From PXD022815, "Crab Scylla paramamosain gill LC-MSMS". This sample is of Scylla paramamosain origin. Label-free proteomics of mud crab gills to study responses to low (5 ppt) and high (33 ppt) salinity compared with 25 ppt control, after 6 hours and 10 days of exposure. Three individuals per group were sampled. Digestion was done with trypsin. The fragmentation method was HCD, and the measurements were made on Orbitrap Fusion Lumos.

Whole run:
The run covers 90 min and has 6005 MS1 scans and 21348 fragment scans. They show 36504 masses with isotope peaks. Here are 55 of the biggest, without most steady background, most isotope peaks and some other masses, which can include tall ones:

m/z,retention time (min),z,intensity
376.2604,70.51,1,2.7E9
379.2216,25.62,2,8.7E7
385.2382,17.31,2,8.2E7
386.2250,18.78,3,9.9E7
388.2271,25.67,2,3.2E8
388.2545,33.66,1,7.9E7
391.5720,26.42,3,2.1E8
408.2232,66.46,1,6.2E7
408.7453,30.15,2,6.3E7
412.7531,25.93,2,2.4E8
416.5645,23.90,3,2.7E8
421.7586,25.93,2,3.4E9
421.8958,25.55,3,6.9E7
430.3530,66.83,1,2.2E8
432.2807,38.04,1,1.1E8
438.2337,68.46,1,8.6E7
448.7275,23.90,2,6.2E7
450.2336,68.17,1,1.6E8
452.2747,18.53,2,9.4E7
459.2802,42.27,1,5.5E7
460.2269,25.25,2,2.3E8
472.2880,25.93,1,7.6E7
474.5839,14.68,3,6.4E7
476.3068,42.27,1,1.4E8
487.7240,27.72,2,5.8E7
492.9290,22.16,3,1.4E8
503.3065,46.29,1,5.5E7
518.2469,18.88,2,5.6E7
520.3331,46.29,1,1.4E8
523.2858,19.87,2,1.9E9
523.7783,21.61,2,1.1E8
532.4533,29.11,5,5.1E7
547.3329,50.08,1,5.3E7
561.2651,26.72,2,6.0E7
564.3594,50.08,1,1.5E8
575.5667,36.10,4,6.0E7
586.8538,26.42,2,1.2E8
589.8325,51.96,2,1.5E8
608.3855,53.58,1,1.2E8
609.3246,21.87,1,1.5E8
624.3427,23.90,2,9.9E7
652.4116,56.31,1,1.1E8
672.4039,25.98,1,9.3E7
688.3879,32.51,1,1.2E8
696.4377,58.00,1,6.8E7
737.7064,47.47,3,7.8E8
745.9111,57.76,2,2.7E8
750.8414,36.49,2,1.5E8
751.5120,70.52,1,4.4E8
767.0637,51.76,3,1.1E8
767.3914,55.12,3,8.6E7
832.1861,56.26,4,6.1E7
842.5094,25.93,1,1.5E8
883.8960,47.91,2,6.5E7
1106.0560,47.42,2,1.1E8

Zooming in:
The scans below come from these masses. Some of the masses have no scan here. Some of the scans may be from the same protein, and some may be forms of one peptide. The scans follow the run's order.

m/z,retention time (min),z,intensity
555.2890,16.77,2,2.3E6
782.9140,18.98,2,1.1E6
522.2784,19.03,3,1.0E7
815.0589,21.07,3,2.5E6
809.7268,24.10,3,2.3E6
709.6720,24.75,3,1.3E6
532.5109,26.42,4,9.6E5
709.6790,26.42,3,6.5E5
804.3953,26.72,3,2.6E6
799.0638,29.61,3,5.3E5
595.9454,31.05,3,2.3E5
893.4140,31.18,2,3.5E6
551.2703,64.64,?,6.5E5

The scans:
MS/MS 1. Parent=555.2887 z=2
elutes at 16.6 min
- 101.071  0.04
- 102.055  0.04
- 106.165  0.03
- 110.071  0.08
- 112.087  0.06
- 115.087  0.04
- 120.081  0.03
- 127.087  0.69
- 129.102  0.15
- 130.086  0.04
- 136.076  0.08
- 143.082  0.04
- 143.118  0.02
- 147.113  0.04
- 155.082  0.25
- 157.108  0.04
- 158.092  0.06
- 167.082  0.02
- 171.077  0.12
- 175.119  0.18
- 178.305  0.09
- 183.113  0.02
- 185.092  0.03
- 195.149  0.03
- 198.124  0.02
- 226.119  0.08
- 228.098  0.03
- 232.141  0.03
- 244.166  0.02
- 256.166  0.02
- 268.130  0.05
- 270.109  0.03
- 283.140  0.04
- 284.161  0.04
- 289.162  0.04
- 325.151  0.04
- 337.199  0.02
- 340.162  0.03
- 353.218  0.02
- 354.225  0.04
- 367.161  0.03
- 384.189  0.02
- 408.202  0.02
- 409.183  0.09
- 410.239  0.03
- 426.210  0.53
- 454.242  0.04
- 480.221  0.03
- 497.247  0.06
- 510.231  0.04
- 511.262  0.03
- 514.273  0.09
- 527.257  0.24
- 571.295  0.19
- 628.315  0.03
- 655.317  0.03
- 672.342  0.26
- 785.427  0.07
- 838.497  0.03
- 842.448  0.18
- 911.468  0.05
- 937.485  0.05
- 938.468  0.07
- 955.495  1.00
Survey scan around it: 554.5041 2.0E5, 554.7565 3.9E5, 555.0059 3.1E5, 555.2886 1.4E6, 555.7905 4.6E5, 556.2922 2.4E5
Best hit: GPP[+15.9949]GLTGPQGGR (90%)
From: Thrombospondin-like N-terminal domain-containing protein (O3P69_007548, A0AAW0UYQ6)
Ions assigned: 175.119 [y1] | 232.141 [y2] | 289.162 [y3] | 514.273 [y5] | 571.295 [y6] | 672.342 [y7] | 785.427 [y8] | 842.448 [y9] | 955.495 [y10] | 155.082 [b2] | 268.130 [b3] | 325.151 [b4] | 157.108 [y1-H2O] | 158.092 [y1-NH3] | 497.247 [y5-NH3] | 655.317 [y7-NH3] | 937.485 [y10-H2O] | 938.468 [y10-NH3] | 127.087 [a2] | 143.082 [internal-P[+15.9949]G-CO] | 171.077 [internal-P[+15.9949]G] | 198.124 [internal-PQ-CO] | 226.119 [internal-PQ] | 283.140 [internal-GPQ] | 284.161 [internal-P[+15.9949]GL] | 340.162 [internal-GPQG] | 384.189 [internal-TGPQ] | 101.071 [imm(Q)] | 112.087 [imm(R-NH3)]

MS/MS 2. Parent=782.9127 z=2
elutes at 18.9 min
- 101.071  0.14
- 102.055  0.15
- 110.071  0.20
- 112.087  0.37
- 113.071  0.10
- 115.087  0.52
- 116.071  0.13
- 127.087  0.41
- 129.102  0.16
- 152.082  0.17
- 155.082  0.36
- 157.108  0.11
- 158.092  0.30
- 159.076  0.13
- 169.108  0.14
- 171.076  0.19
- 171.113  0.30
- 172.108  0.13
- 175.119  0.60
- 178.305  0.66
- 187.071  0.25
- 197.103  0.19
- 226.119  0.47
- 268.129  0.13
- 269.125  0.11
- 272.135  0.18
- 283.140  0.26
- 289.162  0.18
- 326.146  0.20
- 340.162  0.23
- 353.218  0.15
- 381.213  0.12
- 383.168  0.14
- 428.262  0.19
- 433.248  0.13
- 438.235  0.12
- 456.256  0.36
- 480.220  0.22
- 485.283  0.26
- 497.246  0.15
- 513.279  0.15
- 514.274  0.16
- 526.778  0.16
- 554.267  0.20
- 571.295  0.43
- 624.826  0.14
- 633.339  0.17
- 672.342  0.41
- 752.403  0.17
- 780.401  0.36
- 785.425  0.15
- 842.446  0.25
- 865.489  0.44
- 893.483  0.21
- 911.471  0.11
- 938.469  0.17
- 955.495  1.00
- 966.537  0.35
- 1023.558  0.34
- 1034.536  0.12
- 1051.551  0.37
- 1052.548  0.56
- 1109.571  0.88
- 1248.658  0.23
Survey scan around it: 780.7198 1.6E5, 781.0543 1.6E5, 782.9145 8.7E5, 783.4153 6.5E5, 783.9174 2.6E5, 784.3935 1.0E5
Against scan 1, the neutral mass is about 455.25 Da heavier. Recurring here: that scan's y1, y3, y5, y6, y7, y8, y9 and y10. Shifted by that mass: scan 1's b4 to 780.401 (b8 here).
Best hit: IGERGPP[+15.9949]GLTGPQGGR (90%)
From: Thrombospondin-like N-terminal domain-containing protein (O3P69_007548, A0AAW0UYQ6)
Ions assigned: 175.119 [y1] | 289.162 [y3] | 514.274 [y5] | 571.295 [y6] | 672.342 [y7] | 785.425 [y8] | 842.446 [y9] | 955.495 [y10] | 1052.548 [y11] | 526.778 [y11(2+)] | 1109.571 [y12] | 633.339 [y13(2+)] | 171.113 [b2] | 456.256 [b4] | 513.279 [b5] | 780.401 [b8] | 893.483 [b9] | 1051.551 [b11] | 157.108 [y1-H2O] | 158.092 [y1-NH3] | 272.135 [y3-NH3] | 497.246 [y5-NH3] | 554.267 [y6-NH3] | 938.469 [y10-NH3] | 624.826 [y13-NH3(2+)] | 1034.536 [b11-NH3] | 428.262 [a4] | 485.283 [a5] | 752.403 [a8] | 865.489 [a9] | 1023.558 [a11] | 127.087 [internal-GP-CO] | 155.082 [internal-GP] | 159.076 [internal-TG] | 171.076 [internal-P[+15.9949]G] | 187.071 [internal-GE] | 226.119 [internal-PQ] | 268.129 [internal-GPP[+15.9949]] | 283.140 [internal-GPQ] | 340.162 [internal-GPQG] | 381.213 [internal-PP[+15.9949]GL] | 101.071 [imm(Q)] | 102.055 [imm(E)] | 112.087 [imm(R-NH3)]

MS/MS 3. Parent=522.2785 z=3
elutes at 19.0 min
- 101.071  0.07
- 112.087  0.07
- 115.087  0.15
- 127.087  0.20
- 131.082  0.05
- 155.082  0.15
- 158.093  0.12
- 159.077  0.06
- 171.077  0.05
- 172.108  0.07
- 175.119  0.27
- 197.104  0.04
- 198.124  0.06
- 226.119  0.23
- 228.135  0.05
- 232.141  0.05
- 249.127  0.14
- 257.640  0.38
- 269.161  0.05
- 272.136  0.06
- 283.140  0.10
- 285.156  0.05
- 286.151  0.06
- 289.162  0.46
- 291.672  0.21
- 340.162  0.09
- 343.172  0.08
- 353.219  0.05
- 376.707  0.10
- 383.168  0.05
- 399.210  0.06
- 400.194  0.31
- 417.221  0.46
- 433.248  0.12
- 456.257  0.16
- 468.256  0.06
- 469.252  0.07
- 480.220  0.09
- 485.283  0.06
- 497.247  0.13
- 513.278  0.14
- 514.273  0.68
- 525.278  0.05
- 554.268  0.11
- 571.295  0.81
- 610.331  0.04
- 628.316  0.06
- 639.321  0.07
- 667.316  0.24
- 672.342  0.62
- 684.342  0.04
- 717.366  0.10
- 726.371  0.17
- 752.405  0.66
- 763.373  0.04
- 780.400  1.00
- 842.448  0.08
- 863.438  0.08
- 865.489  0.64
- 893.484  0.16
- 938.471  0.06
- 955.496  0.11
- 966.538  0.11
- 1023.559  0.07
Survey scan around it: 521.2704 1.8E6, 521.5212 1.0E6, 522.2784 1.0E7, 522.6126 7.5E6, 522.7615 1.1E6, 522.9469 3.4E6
The same neutral mass as scan 2, at another charge and at about the same time. Recurring here: that scan's b9, y1, y3, y5, y6, y7, y9 and y10.
Best hit: IGERGPP[+15.9949]GLTGPQGGR (90%)
From: Thrombospondin-like N-terminal domain-containing protein (O3P69_007548, A0AAW0UYQ6)
Ions assigned: 175.119 [y1] | 232.141 [y2] | 289.162 [y3] | 417.221 [y4] | 514.273 [y5] | 257.640 [y5(2+)] | 571.295 [y6] | 286.151 [y6(2+)] | 672.342 [y7] | 842.448 [y9] | 955.496 [y10] | 726.371 [y15(2+)] | 456.257 [b4] | 513.278 [b5] | 610.331 [b6] | 780.400 [b8] | 893.484 [b9] | 158.093 [y1-NH3] | 272.136 [y3-NH3] | 399.210 [y4-H2O] | 400.194 [y4-NH3] | 497.247 [y5-NH3] | 249.127 [y5-NH3(2+)] | 554.268 [y6-NH3] | 938.471 [y10-NH3] | 469.252 [y10-H2O(2+)] | 717.366 [y15-H2O(2+)] | 763.373 [b8-NH3] | 485.283 [a5] | 752.405 [a8] | 865.489 [a9] | 127.087 [internal-GP-CO] | 131.082 [internal-TG-CO] | 155.082 [internal-GP] | 159.077 [internal-TG] | 171.077 [internal-P[+15.9949]G] | 198.124 [internal-PQ-CO] | 226.119 [internal-PQ] | 283.140 [internal-GPQ] | 340.162 [internal-GPQG] | 343.172 [internal-GER] | 101.071 [imm(Q)] | 112.087 [imm(R-NH3)]

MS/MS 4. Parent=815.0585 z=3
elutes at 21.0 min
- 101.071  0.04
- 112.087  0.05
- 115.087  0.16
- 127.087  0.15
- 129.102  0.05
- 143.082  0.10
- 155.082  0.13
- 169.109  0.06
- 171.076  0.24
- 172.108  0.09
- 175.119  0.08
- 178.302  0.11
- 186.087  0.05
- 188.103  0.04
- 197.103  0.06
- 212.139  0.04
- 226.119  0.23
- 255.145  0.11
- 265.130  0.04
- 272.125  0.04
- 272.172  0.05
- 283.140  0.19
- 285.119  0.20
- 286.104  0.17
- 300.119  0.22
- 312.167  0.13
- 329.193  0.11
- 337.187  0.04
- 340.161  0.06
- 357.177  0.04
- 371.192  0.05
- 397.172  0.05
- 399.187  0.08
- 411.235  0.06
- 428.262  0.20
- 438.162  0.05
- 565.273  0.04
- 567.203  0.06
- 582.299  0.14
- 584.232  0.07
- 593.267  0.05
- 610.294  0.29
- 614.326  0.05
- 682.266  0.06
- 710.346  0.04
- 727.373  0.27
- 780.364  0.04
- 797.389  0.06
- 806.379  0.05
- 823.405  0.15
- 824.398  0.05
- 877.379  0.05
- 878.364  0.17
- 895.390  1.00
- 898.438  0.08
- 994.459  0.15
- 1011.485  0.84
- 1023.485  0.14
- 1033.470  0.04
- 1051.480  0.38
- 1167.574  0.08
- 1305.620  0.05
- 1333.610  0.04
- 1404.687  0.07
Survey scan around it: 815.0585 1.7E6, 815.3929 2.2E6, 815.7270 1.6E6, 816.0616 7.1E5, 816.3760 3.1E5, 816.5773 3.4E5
Best hit: RGPP[+15.9949]GEP[+15.9949]GDVGPQGVP[+15.9949]GNP[+15.9949]GEVGPR (70%); alternatively other (30%)
From: Thrombospondin-like N-terminal domain-containing protein (O3P69_007548, A0AAW0UYQ6), if the peptide is right
Ions assigned: 175.119 [y1] | 272.172 [y2] | 329.193 [y3] | 428.262 [y4] | 614.326 [y6] | 727.373 [y7] | 898.438 [y9] | 1011.485 [y10] | 1167.574 [y12] | 610.294 [b6] | 780.364 [b8] | 895.390 [b9] | 994.459 [b10] | 1051.480 [b11] | 1333.610 [b14] | 255.145 [y2-NH3] | 312.167 [y3-NH3] | 411.235 [y4-NH3] | 710.346 [y7-NH3] | 823.405 [y8-H2O] | 197.103 [b2-NH3] | 593.267 [b6-NH3] | 877.379 [b9-H2O] | 878.364 [b9-NH3] | 1033.470 [b11-H2O] | 582.299 [a6] | 1023.485 [a11] | 1305.620 [a14] | 127.087 [internal-GP-CO] | 143.082 [internal-P[+15.9949]G-CO] | 155.082 [internal-GP] | 171.076 [internal-P[+15.9949]G] | 186.087 [internal-QG] | 226.119 [internal-PQ] | 272.125 [internal-GDV] | 283.140 [internal-GPQ] | 285.119 [internal-P[+15.9949]GN] | 286.104 [internal-P[+15.9949]GD] | 300.119 [internal-P[+15.9949]GE] | 340.161 [internal-GPQG] | 397.172 [internal-PP[+15.9949]GE] | 399.187 [internal-P[+15.9949]GEV] | 584.232 [internal-P[+15.9949]GNP[+15.9949]GE] | 101.071 [imm(Q)] | 112.087 [imm(R-NH3)]

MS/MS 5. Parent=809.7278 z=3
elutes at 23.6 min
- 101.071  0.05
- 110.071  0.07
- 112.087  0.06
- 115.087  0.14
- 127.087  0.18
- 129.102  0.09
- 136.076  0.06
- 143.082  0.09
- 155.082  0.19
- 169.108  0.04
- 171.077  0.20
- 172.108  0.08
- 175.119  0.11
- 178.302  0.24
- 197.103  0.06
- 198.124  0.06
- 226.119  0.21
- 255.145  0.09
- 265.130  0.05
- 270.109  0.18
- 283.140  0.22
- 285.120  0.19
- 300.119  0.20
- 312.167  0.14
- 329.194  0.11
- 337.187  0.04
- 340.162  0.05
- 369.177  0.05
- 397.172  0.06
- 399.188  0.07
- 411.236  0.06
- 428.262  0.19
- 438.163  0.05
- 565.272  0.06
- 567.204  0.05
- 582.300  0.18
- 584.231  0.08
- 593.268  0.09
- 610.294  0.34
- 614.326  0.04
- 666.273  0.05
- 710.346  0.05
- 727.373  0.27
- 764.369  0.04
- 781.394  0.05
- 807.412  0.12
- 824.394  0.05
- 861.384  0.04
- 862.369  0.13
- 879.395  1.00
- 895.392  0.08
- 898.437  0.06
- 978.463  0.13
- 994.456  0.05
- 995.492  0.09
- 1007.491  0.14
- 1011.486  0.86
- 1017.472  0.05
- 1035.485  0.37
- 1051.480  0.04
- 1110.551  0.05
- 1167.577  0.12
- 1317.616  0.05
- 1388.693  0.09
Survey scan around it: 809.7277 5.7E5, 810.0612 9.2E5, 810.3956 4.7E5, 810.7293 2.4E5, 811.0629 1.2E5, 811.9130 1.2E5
Best hit: RGPP[+15.9949]GEPGDVGPQGVP[+15.9949]GNP[+15.9949]GEVGPR (65%); alternatively other (35%)
From: Thrombospondin-like N-terminal domain-containing protein (O3P69_007548, A0AAW0UYQ6), if the peptide is right
Ions assigned: 175.119 [y1] | 329.194 [y3] | 428.262 [y4] | 614.326 [y6] | 727.373 [y7] | 898.437 [y9] | 1011.486 [y10] | 1110.551 [y11] | 1167.577 [y12] | 610.294 [b6] | 764.369 [b8] | 879.395 [b9] | 978.463 [b10] | 1035.485 [b11] | 1317.616 [b14] | 255.145 [y2-NH3] | 312.167 [y3-NH3] | 411.236 [y4-NH3] | 710.346 [y7-NH3] | 824.394 [y8-NH3] | 994.456 [y10-NH3] | 197.103 [b2-NH3] | 593.268 [b6-NH3] | 861.384 [b9-H2O] | 862.369 [b9-NH3] | 1017.472 [b11-H2O] | 582.300 [a6] | 1007.491 [a11] | 127.087 [internal-GP-CO] | 143.082 [internal-P[+15.9949]G-CO] | 155.082 [internal-GP] | 171.077 [internal-P[+15.9949]G] | 198.124 [internal-PQ-CO] | 226.119 [internal-PQ] | 270.109 [internal-PGD] | 283.140 [internal-GPQ] | 285.120 [internal-P[+15.9949]GN] | 300.119 [internal-P[+15.9949]GE] | 340.162 [internal-GPQG] | 369.177 [internal-PGDV] | 397.172 [internal-PP[+15.9949]GE] | 399.188 [internal-P[+15.9949]GEV] | 584.231 [internal-P[+15.9949]GNP[+15.9949]GE] | 101.071 [imm(Q)] | 112.087 [imm(R-NH3)]

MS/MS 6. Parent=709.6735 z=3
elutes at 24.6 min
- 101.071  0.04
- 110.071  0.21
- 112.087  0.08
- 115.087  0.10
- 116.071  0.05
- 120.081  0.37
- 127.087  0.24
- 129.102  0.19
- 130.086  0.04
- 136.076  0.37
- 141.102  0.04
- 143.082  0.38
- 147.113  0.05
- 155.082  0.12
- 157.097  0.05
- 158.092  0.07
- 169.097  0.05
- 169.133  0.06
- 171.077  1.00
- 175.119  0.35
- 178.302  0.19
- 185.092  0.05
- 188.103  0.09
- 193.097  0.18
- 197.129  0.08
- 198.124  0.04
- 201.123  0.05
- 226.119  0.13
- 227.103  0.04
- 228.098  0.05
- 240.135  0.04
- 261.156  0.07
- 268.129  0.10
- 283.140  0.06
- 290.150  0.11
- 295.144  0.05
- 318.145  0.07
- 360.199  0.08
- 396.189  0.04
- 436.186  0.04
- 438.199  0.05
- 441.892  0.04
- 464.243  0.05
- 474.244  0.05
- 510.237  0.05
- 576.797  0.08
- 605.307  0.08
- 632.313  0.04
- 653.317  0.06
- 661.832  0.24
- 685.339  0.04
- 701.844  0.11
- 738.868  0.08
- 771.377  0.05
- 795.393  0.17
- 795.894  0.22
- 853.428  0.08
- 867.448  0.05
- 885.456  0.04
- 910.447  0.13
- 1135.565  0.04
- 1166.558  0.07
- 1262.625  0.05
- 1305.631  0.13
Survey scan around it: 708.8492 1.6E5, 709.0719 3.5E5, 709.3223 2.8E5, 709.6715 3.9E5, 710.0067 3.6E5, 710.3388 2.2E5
Best hit: GYP[+15.9949]GFP[+15.9949]GPP[+15.9949]GPQGPAGERGQR (35%); alternatively other (65%)
From: Thrombospondin-like N-terminal domain-containing protein (O3P69_007548, A0AAW0UYQ6), if the peptide is right
Ions assigned: 175.119 [y1] | 360.199 [y3] | 464.243 [y9(2+)] | 576.797 [y11(2+)] | 605.307 [y12(2+)] | 661.832 [y13(2+)] | 738.868 [y15(2+)] | 795.393 [y16(2+)] | 158.092 [y1-NH3] | 685.339 [y6-NH3] | 853.428 [y8-NH3] | 910.447 [y9-NH3] | 1135.565 [y11-NH3] | 1305.631 [y13-NH3] | 653.317 [y13-NH3(2+)] | 701.844 [y14-NH3(2+)] | 193.097 [a2] | 226.119 [internal-GPA] | 268.129 [internal-P[+15.9949]GP] | 283.140 [internal-GPQ] | 318.145 [internal-P[+15.9949]GF] | 396.189 [internal-P[+15.9949]GPQ] | 438.199 [internal-P[+15.9949]GPP[+15.9949]G] | 101.071 [imm(Q)] | 112.087 [imm(R-NH3)] | 120.081 [imm(F)] | 136.076 [imm(Y)] | 795.894 [y16(2+) M+1]

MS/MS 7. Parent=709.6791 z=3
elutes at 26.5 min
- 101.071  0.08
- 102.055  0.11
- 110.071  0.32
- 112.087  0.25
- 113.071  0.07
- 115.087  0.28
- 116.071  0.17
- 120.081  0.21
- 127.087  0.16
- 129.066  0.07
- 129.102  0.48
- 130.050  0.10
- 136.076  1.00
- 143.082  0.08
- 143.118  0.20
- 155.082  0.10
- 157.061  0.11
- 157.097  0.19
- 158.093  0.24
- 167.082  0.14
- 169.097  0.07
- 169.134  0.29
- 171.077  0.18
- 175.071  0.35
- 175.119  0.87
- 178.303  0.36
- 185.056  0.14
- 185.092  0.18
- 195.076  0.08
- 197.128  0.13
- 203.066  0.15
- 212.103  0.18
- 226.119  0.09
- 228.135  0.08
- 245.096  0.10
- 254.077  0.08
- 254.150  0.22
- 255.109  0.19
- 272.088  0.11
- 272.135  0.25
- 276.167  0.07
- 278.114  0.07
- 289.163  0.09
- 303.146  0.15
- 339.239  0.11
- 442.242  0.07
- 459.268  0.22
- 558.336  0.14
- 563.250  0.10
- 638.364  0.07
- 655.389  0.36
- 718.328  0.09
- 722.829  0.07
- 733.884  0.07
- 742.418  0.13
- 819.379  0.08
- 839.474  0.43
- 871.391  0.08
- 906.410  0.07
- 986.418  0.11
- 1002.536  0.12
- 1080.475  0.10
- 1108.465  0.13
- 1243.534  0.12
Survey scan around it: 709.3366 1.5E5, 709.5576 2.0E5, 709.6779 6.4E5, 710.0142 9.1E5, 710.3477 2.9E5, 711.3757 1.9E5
Best hit: DSSTDRGSYRYPSPVGINR (99%)
From: EGF-like domain-containing protein (O3P69_020382, A0AAW0TPR6)
Ions assigned: 175.119 [y1] | 289.163 [y2] | 459.268 [y4] | 558.336 [y5] | 655.389 [y6] | 742.418 [y7] | 839.474 [y8] | 1002.536 [y9] | 203.066 [b2] | 563.250 [b10(2+)] | 158.093 [y1-NH3] | 272.135 [y2-NH3] | 442.242 [y4-NH3] | 638.364 [y6-NH3] | 185.056 [b2-H2O] | 272.088 [b3-H2O] | 1108.465 [b10-NH3] | 175.071 [a2] | 129.102 [internal-VG-CO] | 157.097 [internal-VG] | 167.082 [internal-PS-H2O] | 169.134 [internal-PV-CO] | 185.092 [internal-PS] | 197.128 [internal-PV] | 228.135 [internal-IN] | 254.150 [internal-PVG] | 112.087 [imm(R-NH3)] | 136.076 [imm(Y)]

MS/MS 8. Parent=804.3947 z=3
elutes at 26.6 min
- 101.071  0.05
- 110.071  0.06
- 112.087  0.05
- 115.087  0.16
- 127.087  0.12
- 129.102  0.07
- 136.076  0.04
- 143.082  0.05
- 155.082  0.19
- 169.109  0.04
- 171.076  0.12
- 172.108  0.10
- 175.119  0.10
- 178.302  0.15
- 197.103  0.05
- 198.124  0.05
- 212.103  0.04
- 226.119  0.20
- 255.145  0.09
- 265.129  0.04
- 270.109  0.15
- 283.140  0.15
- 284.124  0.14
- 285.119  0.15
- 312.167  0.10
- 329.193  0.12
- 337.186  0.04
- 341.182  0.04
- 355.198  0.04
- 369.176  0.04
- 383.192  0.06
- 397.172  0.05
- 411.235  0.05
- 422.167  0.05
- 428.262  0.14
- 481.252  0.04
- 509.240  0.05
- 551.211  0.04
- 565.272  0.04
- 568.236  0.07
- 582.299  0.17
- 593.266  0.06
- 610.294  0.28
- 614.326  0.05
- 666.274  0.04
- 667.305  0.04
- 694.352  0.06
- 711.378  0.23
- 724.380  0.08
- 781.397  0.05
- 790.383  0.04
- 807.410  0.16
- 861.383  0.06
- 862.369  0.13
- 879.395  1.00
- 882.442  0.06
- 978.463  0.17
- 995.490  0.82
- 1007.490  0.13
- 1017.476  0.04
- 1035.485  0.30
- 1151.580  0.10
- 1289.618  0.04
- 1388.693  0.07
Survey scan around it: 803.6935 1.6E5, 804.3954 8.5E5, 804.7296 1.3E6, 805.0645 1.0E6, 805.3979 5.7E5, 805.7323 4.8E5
Best hit: RGPP[+15.9949]GEPGDVGPQGVP[+15.9949]GNPGEVGPR (70%); alternatively other (30%)
From: Thrombospondin-like N-terminal domain-containing protein (O3P69_007548, A0AAW0UYQ6), if the peptide is right
Ions assigned: 175.119 [y1] | 329.193 [y3] | 428.262 [y4] | 614.326 [y6] | 711.378 [y7] | 882.442 [y9] | 995.490 [y10] | 1151.580 [y12] | 481.252 [b5] | 610.294 [b6] | 879.395 [b9] | 978.463 [b10] | 1035.485 [b11] | 255.145 [y2-NH3] | 312.167 [y3-NH3] | 411.235 [y4-NH3] | 694.352 [y7-NH3] | 807.410 [y8-H2O] | 197.103 [b2-NH3] | 593.266 [b6-NH3] | 861.383 [b9-H2O] | 862.369 [b9-NH3] | 1017.476 [b11-H2O] | 509.240 [b11-H2O(2+)] | 582.299 [a6] | 1007.490 [a11] | 127.087 [internal-GP-CO] | 143.082 [internal-P[+15.9949]G-CO] | 155.082 [internal-GP] | 171.076 [internal-P[+15.9949]G] | 198.124 [internal-PQ-CO] | 212.103 [internal-NP] | 226.119 [internal-PQ] | 270.109 [internal-PGD] | 283.140 [internal-GPQ] | 284.124 [internal-GEP] | 285.119 [internal-P[+15.9949]GN] | 369.176 [internal-PGDV] | 383.192 [internal-PGEV] | 397.172 [internal-PP[+15.9949]GE] | 568.236 [internal-P[+15.9949]GNPGE] | 101.071 [imm(Q)] | 112.087 [imm(R-NH3)]

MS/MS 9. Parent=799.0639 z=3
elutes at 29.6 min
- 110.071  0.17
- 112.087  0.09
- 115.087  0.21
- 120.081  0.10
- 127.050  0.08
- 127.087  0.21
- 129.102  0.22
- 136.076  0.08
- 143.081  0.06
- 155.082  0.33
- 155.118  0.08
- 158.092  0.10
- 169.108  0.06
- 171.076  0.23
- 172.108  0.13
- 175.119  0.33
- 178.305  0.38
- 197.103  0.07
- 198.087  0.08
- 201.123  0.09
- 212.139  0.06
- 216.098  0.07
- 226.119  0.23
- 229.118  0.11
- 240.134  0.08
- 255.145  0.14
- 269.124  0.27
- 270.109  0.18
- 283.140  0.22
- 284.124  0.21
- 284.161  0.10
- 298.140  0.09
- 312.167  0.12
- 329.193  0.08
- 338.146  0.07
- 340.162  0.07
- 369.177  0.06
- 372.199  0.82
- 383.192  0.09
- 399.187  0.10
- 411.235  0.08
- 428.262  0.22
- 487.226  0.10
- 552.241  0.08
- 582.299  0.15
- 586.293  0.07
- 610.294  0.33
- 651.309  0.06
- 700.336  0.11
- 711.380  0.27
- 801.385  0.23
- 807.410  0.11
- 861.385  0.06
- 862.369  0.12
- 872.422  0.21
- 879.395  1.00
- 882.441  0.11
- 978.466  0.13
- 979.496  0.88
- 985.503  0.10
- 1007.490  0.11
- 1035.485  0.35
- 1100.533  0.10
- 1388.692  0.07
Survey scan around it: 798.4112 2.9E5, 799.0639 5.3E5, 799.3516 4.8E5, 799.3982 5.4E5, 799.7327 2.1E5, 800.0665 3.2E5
Best hit: RGPP[+15.9949]GEPGDVGPQGVPGNPGEVGPR (35%); alternatively other (65%)
From: Thrombospondin-like N-terminal domain-containing protein (O3P69_007548, A0AAW0UYQ6), if the peptide is right
Ions assigned: 175.119 [y1] | 329.193 [y3] | 428.262 [y4] | 711.380 [y7] | 882.441 [y9] | 979.496 [y10] | 610.294 [b6] | 879.395 [b9] | 978.466 [b10] | 1035.485 [b11] | 158.092 [y1-NH3] | 255.145 [y2-NH3] | 312.167 [y3-NH3] | 411.235 [y4-NH3] | 807.410 [y8-H2O] | 197.103 [b2-NH3] | 861.385 [b9-H2O] | 862.369 [b9-NH3] | 700.336 [b15-NH3(2+)] | 582.299 [a6] | 1007.490 [a11] | 127.087 [internal-GP-CO] | 143.081 [internal-P[+15.9949]G-CO] | 155.082 [internal-GP] | 171.076 [internal-P[+15.9949]G] | 201.123 [internal-EV-CO] | 226.119 [internal-PQ] | 229.118 [internal-EV] | 269.124 [internal-PGN] | 270.109 [internal-PGD] | 283.140 [internal-GPQ] | 284.124 [internal-GEP] | 340.162 [internal-GPQG] | 369.177 [internal-PGDV] | 383.192 [internal-PGEV] | 552.241 [internal-PGNPGE] | 112.087 [imm(R-NH3)]

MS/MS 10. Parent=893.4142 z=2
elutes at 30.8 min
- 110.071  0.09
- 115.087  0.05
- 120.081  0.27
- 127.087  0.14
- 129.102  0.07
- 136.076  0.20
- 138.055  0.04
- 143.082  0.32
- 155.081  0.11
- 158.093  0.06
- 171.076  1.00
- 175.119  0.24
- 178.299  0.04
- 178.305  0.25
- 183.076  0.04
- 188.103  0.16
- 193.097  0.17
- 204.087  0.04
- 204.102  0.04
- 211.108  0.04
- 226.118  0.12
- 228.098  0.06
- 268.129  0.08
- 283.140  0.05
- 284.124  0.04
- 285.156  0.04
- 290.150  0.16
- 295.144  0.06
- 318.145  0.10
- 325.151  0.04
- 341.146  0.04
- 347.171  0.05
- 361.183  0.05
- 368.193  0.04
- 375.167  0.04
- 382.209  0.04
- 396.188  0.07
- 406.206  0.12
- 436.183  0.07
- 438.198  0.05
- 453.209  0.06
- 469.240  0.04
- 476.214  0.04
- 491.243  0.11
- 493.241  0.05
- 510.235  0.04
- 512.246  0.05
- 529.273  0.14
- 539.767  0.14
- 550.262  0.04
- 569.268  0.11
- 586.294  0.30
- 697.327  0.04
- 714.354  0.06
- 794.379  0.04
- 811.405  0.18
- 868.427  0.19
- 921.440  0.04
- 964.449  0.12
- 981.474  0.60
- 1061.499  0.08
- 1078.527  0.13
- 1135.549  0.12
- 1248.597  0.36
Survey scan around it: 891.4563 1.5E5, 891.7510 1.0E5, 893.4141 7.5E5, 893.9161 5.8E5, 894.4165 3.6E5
Best hit: no reliable match

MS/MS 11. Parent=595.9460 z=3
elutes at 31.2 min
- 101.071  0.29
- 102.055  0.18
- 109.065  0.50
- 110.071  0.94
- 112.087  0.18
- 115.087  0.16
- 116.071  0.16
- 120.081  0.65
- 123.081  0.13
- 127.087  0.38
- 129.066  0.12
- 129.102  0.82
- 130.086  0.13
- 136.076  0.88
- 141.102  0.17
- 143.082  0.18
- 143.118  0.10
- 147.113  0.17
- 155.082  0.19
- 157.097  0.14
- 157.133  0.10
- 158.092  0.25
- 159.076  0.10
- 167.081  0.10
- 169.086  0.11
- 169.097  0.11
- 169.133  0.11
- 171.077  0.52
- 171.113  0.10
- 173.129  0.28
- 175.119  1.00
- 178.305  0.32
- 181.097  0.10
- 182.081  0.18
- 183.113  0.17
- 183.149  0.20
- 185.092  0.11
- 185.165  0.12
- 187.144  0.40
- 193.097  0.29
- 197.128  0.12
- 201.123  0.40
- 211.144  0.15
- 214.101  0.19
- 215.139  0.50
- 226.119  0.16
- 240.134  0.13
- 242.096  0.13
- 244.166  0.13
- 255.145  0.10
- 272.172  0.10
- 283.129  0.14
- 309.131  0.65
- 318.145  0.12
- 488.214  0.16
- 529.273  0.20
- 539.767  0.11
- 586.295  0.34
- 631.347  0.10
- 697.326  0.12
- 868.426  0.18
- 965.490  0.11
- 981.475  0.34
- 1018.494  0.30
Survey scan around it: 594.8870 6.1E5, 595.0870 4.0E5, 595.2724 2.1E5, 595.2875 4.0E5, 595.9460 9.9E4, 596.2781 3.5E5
Best hit: GYP[+15.9949]GFP[+15.9949]GPP[+15.9949]GPQGPAGER (40%); alternatively other (60%)
From: Thrombospondin-like N-terminal domain-containing protein (O3P69_007548, A0AAW0UYQ6), if the peptide is right
Ions assigned: 175.119 [y1] | 181.097 [y3(2+)] | 529.273 [y5] | 586.295 [y6] | 868.426 [y9] | 981.475 [y10] | 539.767 [y11(2+)] | 158.092 [y1-NH3] | 697.326 [y7-NH3] | 193.097 [a2] | 226.119 [internal-GPA] | 318.145 [internal-P[+15.9949]GF] | 488.214 [internal-P[+15.9949]GFP[+15.9949]G] | 101.071 [imm(Q)] | 102.055 [imm(E)] | 112.087 [imm(R-NH3)] | 120.081 [imm(F)] | 136.076 [imm(Y)]

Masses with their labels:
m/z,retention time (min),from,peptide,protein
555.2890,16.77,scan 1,GPP[+15.9949]GLTGPQGGR,Thrombospondin-like N-terminal domain-containing protein (A0AAW0UYQ6)
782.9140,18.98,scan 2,IGERGPP[+15.9949]GLTGPQGGR,Thrombospondin-like N-terminal domain-containing protein (A0AAW0UYQ6)
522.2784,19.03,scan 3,IGERGPP[+15.9949]GLTGPQGGR,Thrombospondin-like N-terminal domain-containing protein (A0AAW0UYQ6)
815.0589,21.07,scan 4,RGPP[+15.9949]GEP[+15.9949]GDVGPQGVP[+15.9949]GNP[+15.9949]GEVGPR (uncertain),"Thrombospondin-like N-terminal domain-containing protein (A0AAW0UYQ6), if the peptide is right"
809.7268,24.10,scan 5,RGPP[+15.9949]GEPGDVGPQGVP[+15.9949]GNP[+15.9949]GEVGPR (uncertain),"Thrombospondin-like N-terminal domain-containing protein (A0AAW0UYQ6), if the peptide is right"
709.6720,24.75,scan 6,GYP[+15.9949]GFP[+15.9949]GPP[+15.9949]GPQGPAGERGQR (only a guess),"Thrombospondin-like N-terminal domain-containing protein (A0AAW0UYQ6), if the peptide is right"
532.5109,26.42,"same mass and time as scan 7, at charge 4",DSSTDRGSYRYPSPVGINR,EGF-like domain-containing protein (A0AAW0TPR6)
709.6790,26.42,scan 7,DSSTDRGSYRYPSPVGINR,EGF-like domain-containing protein (A0AAW0TPR6)
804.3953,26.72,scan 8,RGPP[+15.9949]GEPGDVGPQGVP[+15.9949]GNPGEVGPR (uncertain),"Thrombospondin-like N-terminal domain-containing protein (A0AAW0UYQ6), if the peptide is right"
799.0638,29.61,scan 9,RGPP[+15.9949]GEPGDVGPQGVPGNPGEVGPR (only a guess),"Thrombospondin-like N-terminal domain-containing protein (A0AAW0UYQ6), if the peptide is right"
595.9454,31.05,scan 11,GYP[+15.9949]GFP[+15.9949]GPP[+15.9949]GPQGPAGER (only a guess),"Thrombospondin-like N-terminal domain-containing protein (A0AAW0UYQ6), if the peptide is right"
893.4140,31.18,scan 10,unknown,-
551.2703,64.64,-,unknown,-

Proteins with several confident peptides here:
- Scans 1, 2 and 3: 2 peptides of Thrombospondin-like N-terminal domain-containing protein (O3P69_007548, A0AAW0UYQ6). These scans cover residues 966-981 of its 1015 residues. Scans 4, 5, 6, 8, 9 and 11 may belong here too.